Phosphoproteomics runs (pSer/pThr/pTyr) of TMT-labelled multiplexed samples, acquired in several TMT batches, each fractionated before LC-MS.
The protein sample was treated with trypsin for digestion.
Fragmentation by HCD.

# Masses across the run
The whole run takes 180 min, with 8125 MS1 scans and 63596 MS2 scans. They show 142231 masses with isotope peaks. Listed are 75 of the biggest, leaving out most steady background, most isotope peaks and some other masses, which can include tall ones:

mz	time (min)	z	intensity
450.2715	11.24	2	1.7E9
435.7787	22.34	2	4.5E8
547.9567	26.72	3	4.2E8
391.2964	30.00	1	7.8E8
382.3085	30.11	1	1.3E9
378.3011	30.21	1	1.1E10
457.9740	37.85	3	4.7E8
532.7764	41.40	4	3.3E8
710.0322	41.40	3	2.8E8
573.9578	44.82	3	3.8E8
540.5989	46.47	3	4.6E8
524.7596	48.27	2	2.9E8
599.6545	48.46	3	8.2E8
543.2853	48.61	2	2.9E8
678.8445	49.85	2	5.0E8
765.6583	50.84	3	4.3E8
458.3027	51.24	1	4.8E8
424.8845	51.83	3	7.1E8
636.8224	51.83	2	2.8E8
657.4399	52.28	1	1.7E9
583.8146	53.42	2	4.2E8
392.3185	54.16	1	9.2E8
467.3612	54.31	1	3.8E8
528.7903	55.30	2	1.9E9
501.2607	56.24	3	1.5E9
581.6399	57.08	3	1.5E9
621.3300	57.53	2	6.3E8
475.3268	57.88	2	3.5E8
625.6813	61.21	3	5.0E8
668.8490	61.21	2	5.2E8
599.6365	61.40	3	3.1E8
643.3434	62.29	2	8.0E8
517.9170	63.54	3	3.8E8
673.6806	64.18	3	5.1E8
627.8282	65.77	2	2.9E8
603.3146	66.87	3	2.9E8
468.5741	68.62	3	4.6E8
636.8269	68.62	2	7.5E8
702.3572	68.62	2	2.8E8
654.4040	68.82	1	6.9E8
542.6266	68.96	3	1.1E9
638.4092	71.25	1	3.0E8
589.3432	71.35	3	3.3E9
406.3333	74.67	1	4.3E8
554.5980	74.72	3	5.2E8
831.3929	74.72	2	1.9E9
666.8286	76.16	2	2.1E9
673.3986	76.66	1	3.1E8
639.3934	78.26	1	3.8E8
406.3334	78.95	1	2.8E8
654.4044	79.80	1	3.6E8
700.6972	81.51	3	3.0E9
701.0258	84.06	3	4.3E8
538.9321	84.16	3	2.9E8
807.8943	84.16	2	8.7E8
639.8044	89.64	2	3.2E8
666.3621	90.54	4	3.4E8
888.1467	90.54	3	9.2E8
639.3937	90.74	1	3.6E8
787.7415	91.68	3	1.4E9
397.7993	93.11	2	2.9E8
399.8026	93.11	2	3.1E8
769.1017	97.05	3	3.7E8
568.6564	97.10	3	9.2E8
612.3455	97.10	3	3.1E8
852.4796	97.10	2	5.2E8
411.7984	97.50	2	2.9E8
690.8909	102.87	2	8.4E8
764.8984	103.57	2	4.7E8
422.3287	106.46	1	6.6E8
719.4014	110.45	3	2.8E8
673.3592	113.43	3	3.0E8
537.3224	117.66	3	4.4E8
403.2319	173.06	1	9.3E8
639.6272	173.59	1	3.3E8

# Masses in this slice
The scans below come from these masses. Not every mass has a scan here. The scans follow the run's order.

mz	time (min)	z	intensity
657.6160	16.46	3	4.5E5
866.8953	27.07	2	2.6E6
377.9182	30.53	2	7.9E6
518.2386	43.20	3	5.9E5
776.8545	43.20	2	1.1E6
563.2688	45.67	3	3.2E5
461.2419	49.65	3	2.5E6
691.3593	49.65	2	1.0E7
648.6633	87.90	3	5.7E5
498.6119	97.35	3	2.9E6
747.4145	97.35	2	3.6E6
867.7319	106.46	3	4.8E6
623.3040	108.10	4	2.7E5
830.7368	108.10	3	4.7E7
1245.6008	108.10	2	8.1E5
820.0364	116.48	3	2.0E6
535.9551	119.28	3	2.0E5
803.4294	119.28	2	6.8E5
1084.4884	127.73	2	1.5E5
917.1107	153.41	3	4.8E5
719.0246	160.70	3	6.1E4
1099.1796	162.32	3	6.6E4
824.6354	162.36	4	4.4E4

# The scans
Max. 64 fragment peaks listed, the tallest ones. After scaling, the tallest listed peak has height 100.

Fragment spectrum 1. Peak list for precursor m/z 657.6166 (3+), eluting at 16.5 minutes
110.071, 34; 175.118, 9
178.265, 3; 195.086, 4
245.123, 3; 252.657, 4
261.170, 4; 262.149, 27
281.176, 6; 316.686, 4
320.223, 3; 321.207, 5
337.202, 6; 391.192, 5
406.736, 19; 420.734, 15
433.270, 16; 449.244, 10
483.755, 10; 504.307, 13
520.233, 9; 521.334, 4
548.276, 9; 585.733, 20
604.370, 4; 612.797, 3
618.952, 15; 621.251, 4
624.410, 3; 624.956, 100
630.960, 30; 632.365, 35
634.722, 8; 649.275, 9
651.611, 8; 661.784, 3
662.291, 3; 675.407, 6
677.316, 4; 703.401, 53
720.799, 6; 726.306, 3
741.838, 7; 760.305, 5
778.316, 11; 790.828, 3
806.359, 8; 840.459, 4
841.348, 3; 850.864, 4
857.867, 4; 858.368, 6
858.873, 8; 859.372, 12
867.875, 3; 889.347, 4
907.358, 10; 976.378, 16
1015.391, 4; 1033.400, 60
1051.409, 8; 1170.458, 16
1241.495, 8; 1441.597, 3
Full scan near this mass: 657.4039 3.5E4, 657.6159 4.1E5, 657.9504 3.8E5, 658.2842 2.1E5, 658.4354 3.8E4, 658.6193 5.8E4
Candidate: (tmtpro)-QAQAHGS(ph)EEEEESR (confidence 0.99)
Assigned peaks:
ion	m/z
precursor-H3PO4+++	624.956
y9-H3PO4	1033.400
b4	703.401
b3	632.365
H immonium	110.071
y2	262.149
y10-H3PO4++	585.733
y8-H3PO4	976.378
y10-H3PO4	1170.458
b1	433.270
b5++	420.734
b2	504.307
y6	778.316
b7-H3PO4++	483.755
b6++	449.244
y7	907.358
y5	649.275
b8-H3PO4++	548.276
y1	175.118
y4	520.233
precursor-H2O+++	651.611
y11-H3PO4	1241.495
b12-H3PO4++	806.359
y10++	634.722
b11-H3PO4++	741.838
a4	675.407
y13-H3PO4++	720.799
y6-H2O	760.305
y3	391.192
y11-H3PO4++	621.251
y7-H2O	889.347
b5	840.459
a3	604.370
b10-H3PO4++	677.316
internal HG	195.086
b11++	790.828
b10++	726.306
b9++ 13C	662.291
b9-H3PO4++	612.797
b9++	661.784
y2-NH3	245.123

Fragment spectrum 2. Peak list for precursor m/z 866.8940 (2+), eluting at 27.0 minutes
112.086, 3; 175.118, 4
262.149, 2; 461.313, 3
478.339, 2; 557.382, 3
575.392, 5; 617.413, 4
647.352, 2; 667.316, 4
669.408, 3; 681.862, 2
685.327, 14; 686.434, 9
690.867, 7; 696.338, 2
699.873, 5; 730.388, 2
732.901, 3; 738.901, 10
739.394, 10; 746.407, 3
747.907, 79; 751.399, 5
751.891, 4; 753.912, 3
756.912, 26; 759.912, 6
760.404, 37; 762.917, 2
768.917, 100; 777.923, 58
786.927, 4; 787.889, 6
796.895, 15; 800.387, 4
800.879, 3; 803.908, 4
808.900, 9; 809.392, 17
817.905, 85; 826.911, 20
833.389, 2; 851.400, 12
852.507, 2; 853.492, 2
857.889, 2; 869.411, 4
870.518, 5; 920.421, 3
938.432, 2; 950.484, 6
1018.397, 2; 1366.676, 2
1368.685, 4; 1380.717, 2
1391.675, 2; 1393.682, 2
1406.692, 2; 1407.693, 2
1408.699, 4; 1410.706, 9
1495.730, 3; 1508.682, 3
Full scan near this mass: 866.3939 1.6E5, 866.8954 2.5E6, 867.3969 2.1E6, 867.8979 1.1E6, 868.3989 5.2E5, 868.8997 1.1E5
Candidate: (tmtpro)-RRS(ph)PS(ph)PYYSR (confidence 0.65); alternatively (tmtpro)-RRS(ph)PSPYYS(ph)R (confidence 0.15)
Assigned peaks for the leading candidate:
ion	m/z
precursor-H3PO4++	817.905
y5	685.327
y7-H3PO4	851.400
b3-H3PO4	686.434
b5-H3PO4	950.484
y1	175.118
y5-H2O	667.316
b2	617.413
b1	461.313
R-NH3 immonium	112.086
y2	262.149
y8-H3PO4	1018.397
precursor-H2O++	857.889

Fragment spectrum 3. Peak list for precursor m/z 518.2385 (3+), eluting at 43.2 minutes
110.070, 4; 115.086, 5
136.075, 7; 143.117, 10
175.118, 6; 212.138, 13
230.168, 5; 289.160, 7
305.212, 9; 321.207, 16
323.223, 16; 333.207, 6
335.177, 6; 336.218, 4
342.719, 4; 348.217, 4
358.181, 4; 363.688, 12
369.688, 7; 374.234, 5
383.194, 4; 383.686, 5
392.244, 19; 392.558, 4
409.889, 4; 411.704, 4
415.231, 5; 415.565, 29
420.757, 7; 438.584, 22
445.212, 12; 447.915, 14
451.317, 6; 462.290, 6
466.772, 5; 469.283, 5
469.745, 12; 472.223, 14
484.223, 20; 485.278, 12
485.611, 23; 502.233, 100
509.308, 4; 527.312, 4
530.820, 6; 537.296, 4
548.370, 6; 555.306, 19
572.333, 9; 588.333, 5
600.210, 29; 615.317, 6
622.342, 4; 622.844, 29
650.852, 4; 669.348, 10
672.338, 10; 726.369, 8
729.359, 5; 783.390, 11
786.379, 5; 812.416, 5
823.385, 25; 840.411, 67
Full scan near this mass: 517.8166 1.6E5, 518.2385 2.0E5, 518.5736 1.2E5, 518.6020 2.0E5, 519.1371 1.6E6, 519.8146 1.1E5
Candidate: (tmtpro)-SYNGGGIGSS(ph)NR (confidence 0.95)
Assigned peaks:
ion	m/z
y5-H3PO4	502.233
b6	840.411
y5	600.210
b6-NH3	823.385
b1	392.244
b2	555.306
y4-H3PO4	445.212
b5	783.390
b3	669.348
y7-H3PO4	672.338
cleaved tag	305.212
b4	726.369
y2	289.160
Y immonium	136.075
y1	175.118
y6-H3PO4	615.317
a6	812.416
y9-H3PO4	786.379
y8-H3PO4	729.359
y3-H3PO4	358.181
b2-H2O	537.296
a2	527.312

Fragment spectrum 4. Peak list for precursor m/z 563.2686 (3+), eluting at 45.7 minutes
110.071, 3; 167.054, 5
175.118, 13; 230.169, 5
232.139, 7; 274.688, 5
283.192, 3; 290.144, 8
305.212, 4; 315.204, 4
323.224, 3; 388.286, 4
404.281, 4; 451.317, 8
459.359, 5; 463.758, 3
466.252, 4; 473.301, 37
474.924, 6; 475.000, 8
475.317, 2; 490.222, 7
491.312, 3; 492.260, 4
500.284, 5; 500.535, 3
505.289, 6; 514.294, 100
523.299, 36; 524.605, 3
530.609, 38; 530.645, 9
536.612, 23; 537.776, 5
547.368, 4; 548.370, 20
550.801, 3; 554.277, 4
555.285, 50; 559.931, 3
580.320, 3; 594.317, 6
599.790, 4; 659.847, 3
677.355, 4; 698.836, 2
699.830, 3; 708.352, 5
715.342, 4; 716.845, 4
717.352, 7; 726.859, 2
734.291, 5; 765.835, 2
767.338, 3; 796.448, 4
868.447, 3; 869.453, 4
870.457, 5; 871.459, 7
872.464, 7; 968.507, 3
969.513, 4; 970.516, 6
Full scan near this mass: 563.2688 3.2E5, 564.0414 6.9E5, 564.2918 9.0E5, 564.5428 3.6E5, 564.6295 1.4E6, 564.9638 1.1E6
Candidate: (tmtpro)-VRS(ph)QVEDAEDR (confidence 0.65)
Assigned peaks:
ion	m/z
precursor-H3PO4+++	530.609
y1	175.118
y2	290.144
y4	490.222
b10-H3PO4++	708.352
y6	734.291
b3-H3PO4++	315.204
b1	404.281
cleaved tag	305.212
b7++	599.790
b9++	699.830
b7-H3PO4++	550.801

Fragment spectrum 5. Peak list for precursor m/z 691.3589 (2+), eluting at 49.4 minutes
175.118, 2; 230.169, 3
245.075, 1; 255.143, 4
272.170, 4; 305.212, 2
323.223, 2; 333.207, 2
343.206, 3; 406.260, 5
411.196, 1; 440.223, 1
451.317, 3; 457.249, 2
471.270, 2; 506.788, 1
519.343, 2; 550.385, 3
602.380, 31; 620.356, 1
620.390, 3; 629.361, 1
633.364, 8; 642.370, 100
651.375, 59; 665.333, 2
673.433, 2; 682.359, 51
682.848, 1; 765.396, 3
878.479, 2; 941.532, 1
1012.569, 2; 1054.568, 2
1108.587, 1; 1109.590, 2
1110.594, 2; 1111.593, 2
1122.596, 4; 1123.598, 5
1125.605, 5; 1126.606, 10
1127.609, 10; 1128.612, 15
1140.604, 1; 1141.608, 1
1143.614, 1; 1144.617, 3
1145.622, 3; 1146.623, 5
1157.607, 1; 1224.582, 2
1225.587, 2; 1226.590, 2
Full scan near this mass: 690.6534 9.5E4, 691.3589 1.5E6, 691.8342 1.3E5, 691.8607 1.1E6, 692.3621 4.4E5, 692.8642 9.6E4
Candidate: (tmtpro)-TIT(ph)PQNAPR (confidence 0.99)
Assigned peaks:
ion	m/z
precursor-H3PO4++	642.370
y6	682.359
b3-H3PO4	602.380
b1	406.260
y2-NH3	255.143
y2	272.170
y3	343.206
y7-H3PO4	765.396
b2	519.343
y4	457.249
y8-H3PO4	878.479
b7-H3PO4	1012.569
y1	175.118
y6-NH3	665.333
cleaved tag	305.212
precursor-NH3++	682.848
internal PQNA	411.196
y4-NH3	440.223
b6-H3PO4	941.532

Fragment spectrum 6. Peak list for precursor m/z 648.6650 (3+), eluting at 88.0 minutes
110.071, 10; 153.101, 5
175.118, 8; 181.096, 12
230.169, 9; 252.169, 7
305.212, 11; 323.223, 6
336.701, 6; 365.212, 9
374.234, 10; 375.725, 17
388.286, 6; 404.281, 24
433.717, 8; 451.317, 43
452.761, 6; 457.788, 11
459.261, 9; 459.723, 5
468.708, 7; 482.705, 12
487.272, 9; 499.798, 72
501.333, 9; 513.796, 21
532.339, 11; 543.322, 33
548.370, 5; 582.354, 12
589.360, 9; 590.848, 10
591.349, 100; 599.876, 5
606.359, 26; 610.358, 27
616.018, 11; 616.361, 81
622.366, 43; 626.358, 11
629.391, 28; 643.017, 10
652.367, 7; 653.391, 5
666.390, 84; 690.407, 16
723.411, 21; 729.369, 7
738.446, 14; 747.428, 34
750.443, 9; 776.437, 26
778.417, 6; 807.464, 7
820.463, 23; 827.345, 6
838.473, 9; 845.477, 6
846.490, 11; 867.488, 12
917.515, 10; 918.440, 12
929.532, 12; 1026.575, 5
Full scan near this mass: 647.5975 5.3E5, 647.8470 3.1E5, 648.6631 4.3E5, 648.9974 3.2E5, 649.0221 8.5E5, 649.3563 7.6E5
Candidate: (tmtpro)-S(ph)PEEHLEGVMK(tmtpro) (confidence 0.75)
Assigned peaks:
ion	m/z
y1	451.317
y4	738.446
y5	867.488
y2	582.354
b5++	482.705
cleaved tag	305.212
H immonium	110.071
b5-H3PO4++	433.717
b4-H3PO4	729.369
b4	827.345

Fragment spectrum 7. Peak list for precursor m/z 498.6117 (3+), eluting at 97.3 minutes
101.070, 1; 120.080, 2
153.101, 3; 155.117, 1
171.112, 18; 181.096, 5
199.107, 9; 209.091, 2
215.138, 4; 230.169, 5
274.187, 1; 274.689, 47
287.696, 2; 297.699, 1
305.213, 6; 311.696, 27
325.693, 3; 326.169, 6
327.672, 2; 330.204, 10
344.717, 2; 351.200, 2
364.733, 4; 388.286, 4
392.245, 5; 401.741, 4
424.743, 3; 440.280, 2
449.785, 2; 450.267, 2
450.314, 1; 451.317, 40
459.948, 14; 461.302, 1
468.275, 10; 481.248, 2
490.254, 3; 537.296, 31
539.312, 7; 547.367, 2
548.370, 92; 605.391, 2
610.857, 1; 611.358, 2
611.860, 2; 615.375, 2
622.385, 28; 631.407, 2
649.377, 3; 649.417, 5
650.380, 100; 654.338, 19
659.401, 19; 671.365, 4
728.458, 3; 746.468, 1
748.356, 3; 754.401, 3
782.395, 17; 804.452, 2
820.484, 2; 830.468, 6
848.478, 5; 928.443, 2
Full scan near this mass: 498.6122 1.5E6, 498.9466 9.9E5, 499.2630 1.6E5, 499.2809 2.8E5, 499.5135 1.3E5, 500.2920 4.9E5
Candidate: (tmtpro)-YS(ph)LPTPK(tmtpro) (confidence 0.99)
Assigned peaks:
ion	m/z
b3-H3PO4	650.380
y2	548.370
y2++	274.689
y1	451.317
b2-H3PO4	537.296
internal PT-CO	171.112
b1	468.275
internal PT	199.107
cleaved tag	305.213
b5-H3PO4	848.478
internal PT-H2O	181.096
y3	649.417
y4-H2O++	364.733
y4-H2O	728.458
b3	748.356
a1	440.280
b5-H2O	928.443
y3-H2O	631.407
y4	746.468

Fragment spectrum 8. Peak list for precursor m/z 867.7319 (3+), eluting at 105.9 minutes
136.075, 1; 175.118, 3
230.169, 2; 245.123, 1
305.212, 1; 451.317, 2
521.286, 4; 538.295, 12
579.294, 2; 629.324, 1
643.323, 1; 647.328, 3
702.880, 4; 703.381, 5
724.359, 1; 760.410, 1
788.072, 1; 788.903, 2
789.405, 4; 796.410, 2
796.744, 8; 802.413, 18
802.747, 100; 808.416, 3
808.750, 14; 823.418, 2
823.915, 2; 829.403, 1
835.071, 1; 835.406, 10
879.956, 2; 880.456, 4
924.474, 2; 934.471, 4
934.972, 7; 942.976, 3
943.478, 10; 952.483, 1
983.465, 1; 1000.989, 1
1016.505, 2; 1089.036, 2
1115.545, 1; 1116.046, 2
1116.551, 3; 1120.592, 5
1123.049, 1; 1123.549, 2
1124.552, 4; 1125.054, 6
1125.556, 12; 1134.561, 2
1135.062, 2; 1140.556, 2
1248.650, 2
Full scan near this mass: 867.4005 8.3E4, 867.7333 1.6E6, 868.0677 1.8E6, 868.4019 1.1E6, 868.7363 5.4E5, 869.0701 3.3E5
Candidate: (tmtpro)-TDGS(ph)IS(ph)GDRQPVTVADYISR (confidence 0.98)
Assigned peaks:
ion	m/z
y4	538.295
y10	1120.592
y12++ 13C	703.381
y12++	702.880
b2	521.286
y1	175.118
b4-H3PO4	647.328
y11	1248.650
y16-H3PO4++	879.956
y8	924.474
y7	823.418
y14++	788.903
precursor-H3PO4+++	835.071
y2-NH3	245.123
y6	724.359
b5-H3PO4	760.410
Y immonium	136.075
b16-H3PO4++	983.465
cleaved tag	305.212

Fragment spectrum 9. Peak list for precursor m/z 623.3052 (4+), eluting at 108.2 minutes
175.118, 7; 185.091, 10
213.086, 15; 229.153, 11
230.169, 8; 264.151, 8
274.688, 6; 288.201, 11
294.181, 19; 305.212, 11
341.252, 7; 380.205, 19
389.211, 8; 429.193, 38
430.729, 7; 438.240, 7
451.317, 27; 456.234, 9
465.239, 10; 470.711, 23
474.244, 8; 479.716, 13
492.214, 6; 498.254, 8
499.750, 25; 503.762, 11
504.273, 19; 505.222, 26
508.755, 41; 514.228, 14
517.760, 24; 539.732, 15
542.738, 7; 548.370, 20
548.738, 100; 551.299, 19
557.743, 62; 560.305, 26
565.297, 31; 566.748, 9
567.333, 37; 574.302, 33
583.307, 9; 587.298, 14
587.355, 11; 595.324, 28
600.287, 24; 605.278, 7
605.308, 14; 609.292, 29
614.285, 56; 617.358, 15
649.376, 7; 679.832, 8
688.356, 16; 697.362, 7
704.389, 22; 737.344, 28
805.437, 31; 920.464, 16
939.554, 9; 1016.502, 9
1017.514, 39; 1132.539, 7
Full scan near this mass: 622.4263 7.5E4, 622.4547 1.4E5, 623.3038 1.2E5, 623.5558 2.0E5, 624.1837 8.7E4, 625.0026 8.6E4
Candidate: (tmtpro)-RGS(ph)GDTSSLIDPDTSLSELR (confidence 0.98)
Assigned peaks:
ion	m/z
b8-H2O++	557.743
b9-H2O++	614.285
y9	1017.514
b5++	429.193
b9-H3PO4++	574.302
y7	805.437
b11++	737.344
b8-H3PO4++	517.760
b6-H2O++	470.711
y6	704.389
y4	504.273
b5-H3PO4++	380.205
b3-H3PO4++	294.181
y8	920.464
b11-H3PO4++	688.356
y5	617.358
internal DP	213.086
b7-H2O++	514.228
b6++	479.716
b3-H3PO4	587.355
y2	288.201
cleaved tag	305.212
internal DP-CO	185.091
b8++	566.748
b10++	679.832
b7-H3PO4++	474.244
y1	175.118
b6-H3PO4++	430.729
y10	1132.539

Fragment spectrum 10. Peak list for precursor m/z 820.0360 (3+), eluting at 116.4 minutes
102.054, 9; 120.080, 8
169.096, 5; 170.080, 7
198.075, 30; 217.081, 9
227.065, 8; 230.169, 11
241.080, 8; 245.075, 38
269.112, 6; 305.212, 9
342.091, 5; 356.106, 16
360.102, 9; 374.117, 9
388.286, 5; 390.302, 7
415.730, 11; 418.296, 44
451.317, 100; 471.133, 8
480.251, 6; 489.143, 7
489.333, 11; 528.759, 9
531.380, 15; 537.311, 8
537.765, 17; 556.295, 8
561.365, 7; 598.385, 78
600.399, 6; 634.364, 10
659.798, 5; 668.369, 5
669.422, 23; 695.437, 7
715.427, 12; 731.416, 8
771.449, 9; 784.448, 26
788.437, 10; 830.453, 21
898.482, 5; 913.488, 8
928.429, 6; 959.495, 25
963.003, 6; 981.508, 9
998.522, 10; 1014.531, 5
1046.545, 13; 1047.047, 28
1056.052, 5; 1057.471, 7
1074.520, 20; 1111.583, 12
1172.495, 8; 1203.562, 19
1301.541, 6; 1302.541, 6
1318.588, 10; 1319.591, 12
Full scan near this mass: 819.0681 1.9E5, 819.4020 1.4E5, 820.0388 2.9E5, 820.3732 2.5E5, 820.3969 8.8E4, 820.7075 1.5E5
Candidate: (tmtpro)-ILS(ph)DDEDEDEEDAFK(tmtpro) (confidence 0.99)
Assigned peaks:
ion	m/z
y1	451.317
y2	598.385
b1	418.296
internal DE	245.075
y4	784.448
b6-H3PO4	959.495
y3	669.422
b5-H3PO4	830.453
b7-H3PO4	1074.520
b8-H3PO4	1203.562
internal EDE-H2O	356.106
b2	531.380
b4-H3PO4	715.427
b9-H3PO4 13C	1319.591
b9-H3PO4	1318.588
internal DE-CO	217.081
internal EDE	374.117
cleaved tag	305.212
E immonium	102.054
internal DDE	360.102
F immonium	120.080
internal DE-H2O	227.065
y5	913.488
b7	1172.495
b6	1057.471
a1	390.302
internal DEDE	489.143
b5	928.429
b8 13C	1302.541
b8	1301.541
b3-H3PO4	600.399
internal DDE-H2O	342.091

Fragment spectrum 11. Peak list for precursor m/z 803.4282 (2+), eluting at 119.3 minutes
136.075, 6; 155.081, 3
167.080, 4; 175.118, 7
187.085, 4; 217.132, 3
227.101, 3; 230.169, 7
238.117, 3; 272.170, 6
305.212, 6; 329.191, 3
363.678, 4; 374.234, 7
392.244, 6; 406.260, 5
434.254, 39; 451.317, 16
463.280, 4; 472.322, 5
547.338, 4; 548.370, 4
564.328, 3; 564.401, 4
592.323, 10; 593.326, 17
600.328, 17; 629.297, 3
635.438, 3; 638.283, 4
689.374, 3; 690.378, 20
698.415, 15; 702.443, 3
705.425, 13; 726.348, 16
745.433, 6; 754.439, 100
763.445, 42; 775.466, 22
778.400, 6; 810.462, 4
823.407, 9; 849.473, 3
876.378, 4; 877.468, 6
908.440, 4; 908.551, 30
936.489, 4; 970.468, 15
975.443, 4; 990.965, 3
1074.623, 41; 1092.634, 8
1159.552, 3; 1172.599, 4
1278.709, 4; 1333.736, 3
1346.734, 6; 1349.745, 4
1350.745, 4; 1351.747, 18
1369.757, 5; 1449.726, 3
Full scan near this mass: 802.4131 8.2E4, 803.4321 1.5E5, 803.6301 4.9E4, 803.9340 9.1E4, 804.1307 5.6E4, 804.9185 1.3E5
Candidate: (tmtpro)-EPS(ph)PLPELALR (confidence 0.99)
Assigned peaks:
ion	m/z
precursor-H3PO4++	754.439
y10-H3PO4	1074.623
b1	434.254
y8	908.551
b3-H3PO4	600.328
y6	698.415
y1	175.118
cleaved tag	305.212
y4	472.322
b5-H3PO4	810.462
b5	908.440
y10	1172.599
internal PE	227.101

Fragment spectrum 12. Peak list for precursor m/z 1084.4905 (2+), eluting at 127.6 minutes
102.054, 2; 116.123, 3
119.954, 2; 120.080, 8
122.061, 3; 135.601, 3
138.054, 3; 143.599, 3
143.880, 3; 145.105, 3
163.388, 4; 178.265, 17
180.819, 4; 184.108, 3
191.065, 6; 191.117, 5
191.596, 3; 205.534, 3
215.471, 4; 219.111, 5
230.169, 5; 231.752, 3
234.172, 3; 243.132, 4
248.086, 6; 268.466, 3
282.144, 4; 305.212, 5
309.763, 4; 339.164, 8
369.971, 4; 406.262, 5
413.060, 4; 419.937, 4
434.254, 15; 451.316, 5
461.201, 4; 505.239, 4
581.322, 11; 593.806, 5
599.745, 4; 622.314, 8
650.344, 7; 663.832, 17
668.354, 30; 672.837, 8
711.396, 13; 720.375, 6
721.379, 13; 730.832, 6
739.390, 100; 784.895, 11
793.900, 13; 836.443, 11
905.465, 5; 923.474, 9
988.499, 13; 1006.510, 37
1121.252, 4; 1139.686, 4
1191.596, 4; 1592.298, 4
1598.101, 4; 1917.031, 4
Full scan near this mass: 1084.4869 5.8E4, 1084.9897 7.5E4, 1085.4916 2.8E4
Candidate: (tmtpro)-EFSAPST(ph)PTGTLEFAGGD (confidence 0.80); alternatively (tmtpro)-EFSAPSTPTGT(ph)LEFAGGD (confidence 0.10); alternatively (tmtpro)-EFSAPSTPT(ph)GTLEFAGGD (confidence 0.05)
Assigned peaks for the leading candidate:
ion	m/z
b4	739.390
b7-H3PO4	1006.510
b3	668.354
b1	434.254
b4-H2O	721.379
a4	711.396
b5	836.443
b2	581.322
b6	923.474
F immonium	120.080
b3-H2O	650.344
y2	191.065
y3	248.086
internal FA-CO	191.117
a1	406.262
internal FA	219.111
cleaved tag	305.212
b6-H2O	905.465
internal LE	243.132
E immonium	102.054

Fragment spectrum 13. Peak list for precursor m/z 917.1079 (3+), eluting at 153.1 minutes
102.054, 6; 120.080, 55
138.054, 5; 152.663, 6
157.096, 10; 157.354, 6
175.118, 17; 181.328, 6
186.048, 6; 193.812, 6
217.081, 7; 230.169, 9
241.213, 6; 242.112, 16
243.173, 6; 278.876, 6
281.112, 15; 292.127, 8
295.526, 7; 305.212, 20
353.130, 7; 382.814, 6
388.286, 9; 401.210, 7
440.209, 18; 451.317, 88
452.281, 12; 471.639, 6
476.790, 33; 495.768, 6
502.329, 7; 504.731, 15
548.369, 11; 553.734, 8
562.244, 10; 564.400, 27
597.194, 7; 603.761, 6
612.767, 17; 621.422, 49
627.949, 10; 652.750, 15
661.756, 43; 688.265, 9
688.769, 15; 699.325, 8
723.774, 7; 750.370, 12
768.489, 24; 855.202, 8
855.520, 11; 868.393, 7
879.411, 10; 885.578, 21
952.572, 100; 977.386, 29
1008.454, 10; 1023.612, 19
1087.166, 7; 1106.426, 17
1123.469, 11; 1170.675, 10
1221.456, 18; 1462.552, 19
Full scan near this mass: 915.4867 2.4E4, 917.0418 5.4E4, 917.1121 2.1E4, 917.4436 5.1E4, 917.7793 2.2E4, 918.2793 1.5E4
Candidate: (tmtpro)-FDS(ph)NEEDTASVFAPSFGLK(tmtpro) (confidence 0.95)
Assigned peaks:
ion	m/z
y6	952.572
y1	451.317
F immonium	120.080
y3	621.422
y6++	476.790
b5	977.386
y2	564.400
y4	768.489
cleaved tag	305.212
y7	1023.612
b10-H2O	1462.552
b7	1221.456
b6	1106.426
b4-H3PO4	750.370
b1	452.281
b7-H3PO4	1123.469
y5	855.520
y8	1170.675
b6-H3PO4	1008.454
b5-H3PO4	879.411
internal SFG	292.127
internal DT	217.081
E immonium	102.054

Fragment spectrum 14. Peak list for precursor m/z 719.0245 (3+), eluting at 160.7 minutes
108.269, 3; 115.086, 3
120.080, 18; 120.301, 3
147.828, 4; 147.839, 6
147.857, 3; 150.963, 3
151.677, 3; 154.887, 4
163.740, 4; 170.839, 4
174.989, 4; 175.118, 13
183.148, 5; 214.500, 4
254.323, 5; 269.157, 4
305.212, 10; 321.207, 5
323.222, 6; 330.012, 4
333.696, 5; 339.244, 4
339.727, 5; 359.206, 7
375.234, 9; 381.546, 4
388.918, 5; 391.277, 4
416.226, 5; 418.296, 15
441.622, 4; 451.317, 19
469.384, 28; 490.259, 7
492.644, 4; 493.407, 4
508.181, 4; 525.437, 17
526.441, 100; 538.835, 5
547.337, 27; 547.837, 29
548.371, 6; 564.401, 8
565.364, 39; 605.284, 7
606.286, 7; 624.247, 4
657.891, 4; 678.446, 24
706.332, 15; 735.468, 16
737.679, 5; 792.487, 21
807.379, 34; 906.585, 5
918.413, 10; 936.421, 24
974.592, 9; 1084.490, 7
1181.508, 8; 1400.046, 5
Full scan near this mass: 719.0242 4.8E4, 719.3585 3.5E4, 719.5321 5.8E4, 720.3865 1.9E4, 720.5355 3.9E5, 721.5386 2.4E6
Candidate: (tmtpro)-LFIGGLS(ph)FETTDDSLR (confidence 0.99)
Assigned peaks:
ion	m/z
b2	565.364
y7	807.379
y8	936.421
b3	678.446
b5	792.487
F immonium	120.080
b4	735.468
b1	418.296
y6	706.332
y1	175.118
cleaved tag	305.212
y8-H2O	918.413
y3	375.234
b7-H3PO4	974.592
y4	490.259
y5	605.284

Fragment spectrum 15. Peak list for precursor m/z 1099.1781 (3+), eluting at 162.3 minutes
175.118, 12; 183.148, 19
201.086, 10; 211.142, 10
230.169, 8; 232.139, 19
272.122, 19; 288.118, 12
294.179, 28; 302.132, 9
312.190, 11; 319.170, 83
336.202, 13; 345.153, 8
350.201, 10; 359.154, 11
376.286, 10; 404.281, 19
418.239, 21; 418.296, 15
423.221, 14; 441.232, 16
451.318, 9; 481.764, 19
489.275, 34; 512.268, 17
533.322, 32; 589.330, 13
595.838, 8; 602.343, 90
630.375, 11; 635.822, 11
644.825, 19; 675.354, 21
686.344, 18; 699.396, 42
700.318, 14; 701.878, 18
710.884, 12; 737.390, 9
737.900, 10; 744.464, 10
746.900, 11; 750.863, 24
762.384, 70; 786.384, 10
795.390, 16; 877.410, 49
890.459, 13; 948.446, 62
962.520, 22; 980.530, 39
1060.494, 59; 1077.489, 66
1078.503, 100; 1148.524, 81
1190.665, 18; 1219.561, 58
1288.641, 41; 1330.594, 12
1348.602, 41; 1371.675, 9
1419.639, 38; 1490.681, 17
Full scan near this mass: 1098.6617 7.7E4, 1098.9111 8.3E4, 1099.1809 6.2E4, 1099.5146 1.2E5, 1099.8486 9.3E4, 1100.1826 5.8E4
Candidate: (tmtpro)-LDS(ph)PPPSPITEASEAAEAAEADSWAVSGR (confidence 0.99)
Assigned peaks:
ion	m/z
b7	1078.503
b3-H3PO4	602.343
y3	319.170
y11	1148.524
y7	762.384
y10	1077.489
y9	948.446
b7-H2O	1060.494
y12	1219.561
y8	877.410
b4-H3PO4	699.396
y13	1348.602
b9	1288.641
b7-H3PO4	980.530
y14	1419.639
y5	489.275
b2	533.322
internal PIT-H2O	294.179
y6	675.354
y4	418.239
internal EAA	272.122
internal PI-CO	183.148
y2	232.139
b9-H3PO4	1190.665
internal PITEA	512.268
y15	1490.681
internal PITE	441.232
b1	418.296
b3	700.318
internal PPPSPI	589.330
y1	175.118
internal EAS	288.118
y13-H2O	1330.594
internal PIT	312.190
internal ASEA	359.154
internal PI	211.142
internal EA	201.086
b10-H2O	1371.675
internal TEA	302.132
internal SWA	345.153

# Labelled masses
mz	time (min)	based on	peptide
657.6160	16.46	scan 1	(tmtpro)-QAQAHGS(ph)EEEEESR
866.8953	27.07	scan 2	(tmtpro)-RRS(ph)PS(ph)PYYSR (uncertain)
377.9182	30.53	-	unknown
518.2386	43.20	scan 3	(tmtpro)-SYNGGGIGSS(ph)NR
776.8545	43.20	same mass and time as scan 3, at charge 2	(tmtpro)-SYNGGGIGSS(ph)NR
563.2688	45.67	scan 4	(tmtpro)-VRS(ph)QVEDAEDR (uncertain)
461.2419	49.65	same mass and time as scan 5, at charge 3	(tmtpro)-TIT(ph)PQNAPR
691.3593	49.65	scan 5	(tmtpro)-TIT(ph)PQNAPR
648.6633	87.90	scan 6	(tmtpro)-S(ph)PEEHLEGVMK(tmtpro) (uncertain)
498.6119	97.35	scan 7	(tmtpro)-YS(ph)LPTPK(tmtpro)
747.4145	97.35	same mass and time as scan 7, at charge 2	(tmtpro)-YS(ph)LPTPK(tmtpro)
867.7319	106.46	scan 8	(tmtpro)-TDGS(ph)IS(ph)GDRQPVTVADYISR
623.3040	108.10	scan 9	(tmtpro)-RGS(ph)GDTSSLIDPDTSLSELR
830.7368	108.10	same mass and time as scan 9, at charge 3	(tmtpro)-RGS(ph)GDTSSLIDPDTSLSELR
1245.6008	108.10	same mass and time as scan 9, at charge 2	(tmtpro)-RGS(ph)GDTSSLIDPDTSLSELR
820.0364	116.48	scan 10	(tmtpro)-ILS(ph)DDEDEDEEDAFK(tmtpro)
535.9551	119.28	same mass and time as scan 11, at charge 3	(tmtpro)-EPS(ph)PLPELALR
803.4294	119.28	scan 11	(tmtpro)-EPS(ph)PLPELALR
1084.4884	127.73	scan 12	(tmtpro)-EFSAPST(ph)PTGTLEFAGGD (site uncertain)
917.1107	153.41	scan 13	(tmtpro)-FDS(ph)NEEDTASVFAPSFGLK(tmtpro)
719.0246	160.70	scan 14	(tmtpro)-LFIGGLS(ph)FETTDDSLR
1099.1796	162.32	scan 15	(tmtpro)-LDS(ph)PPPSPITEASEAAEAAEADSWAVSGR
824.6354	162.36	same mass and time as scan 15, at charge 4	(tmtpro)-LDS(ph)PPPSPITEASEAAEAAEADSWAVSGR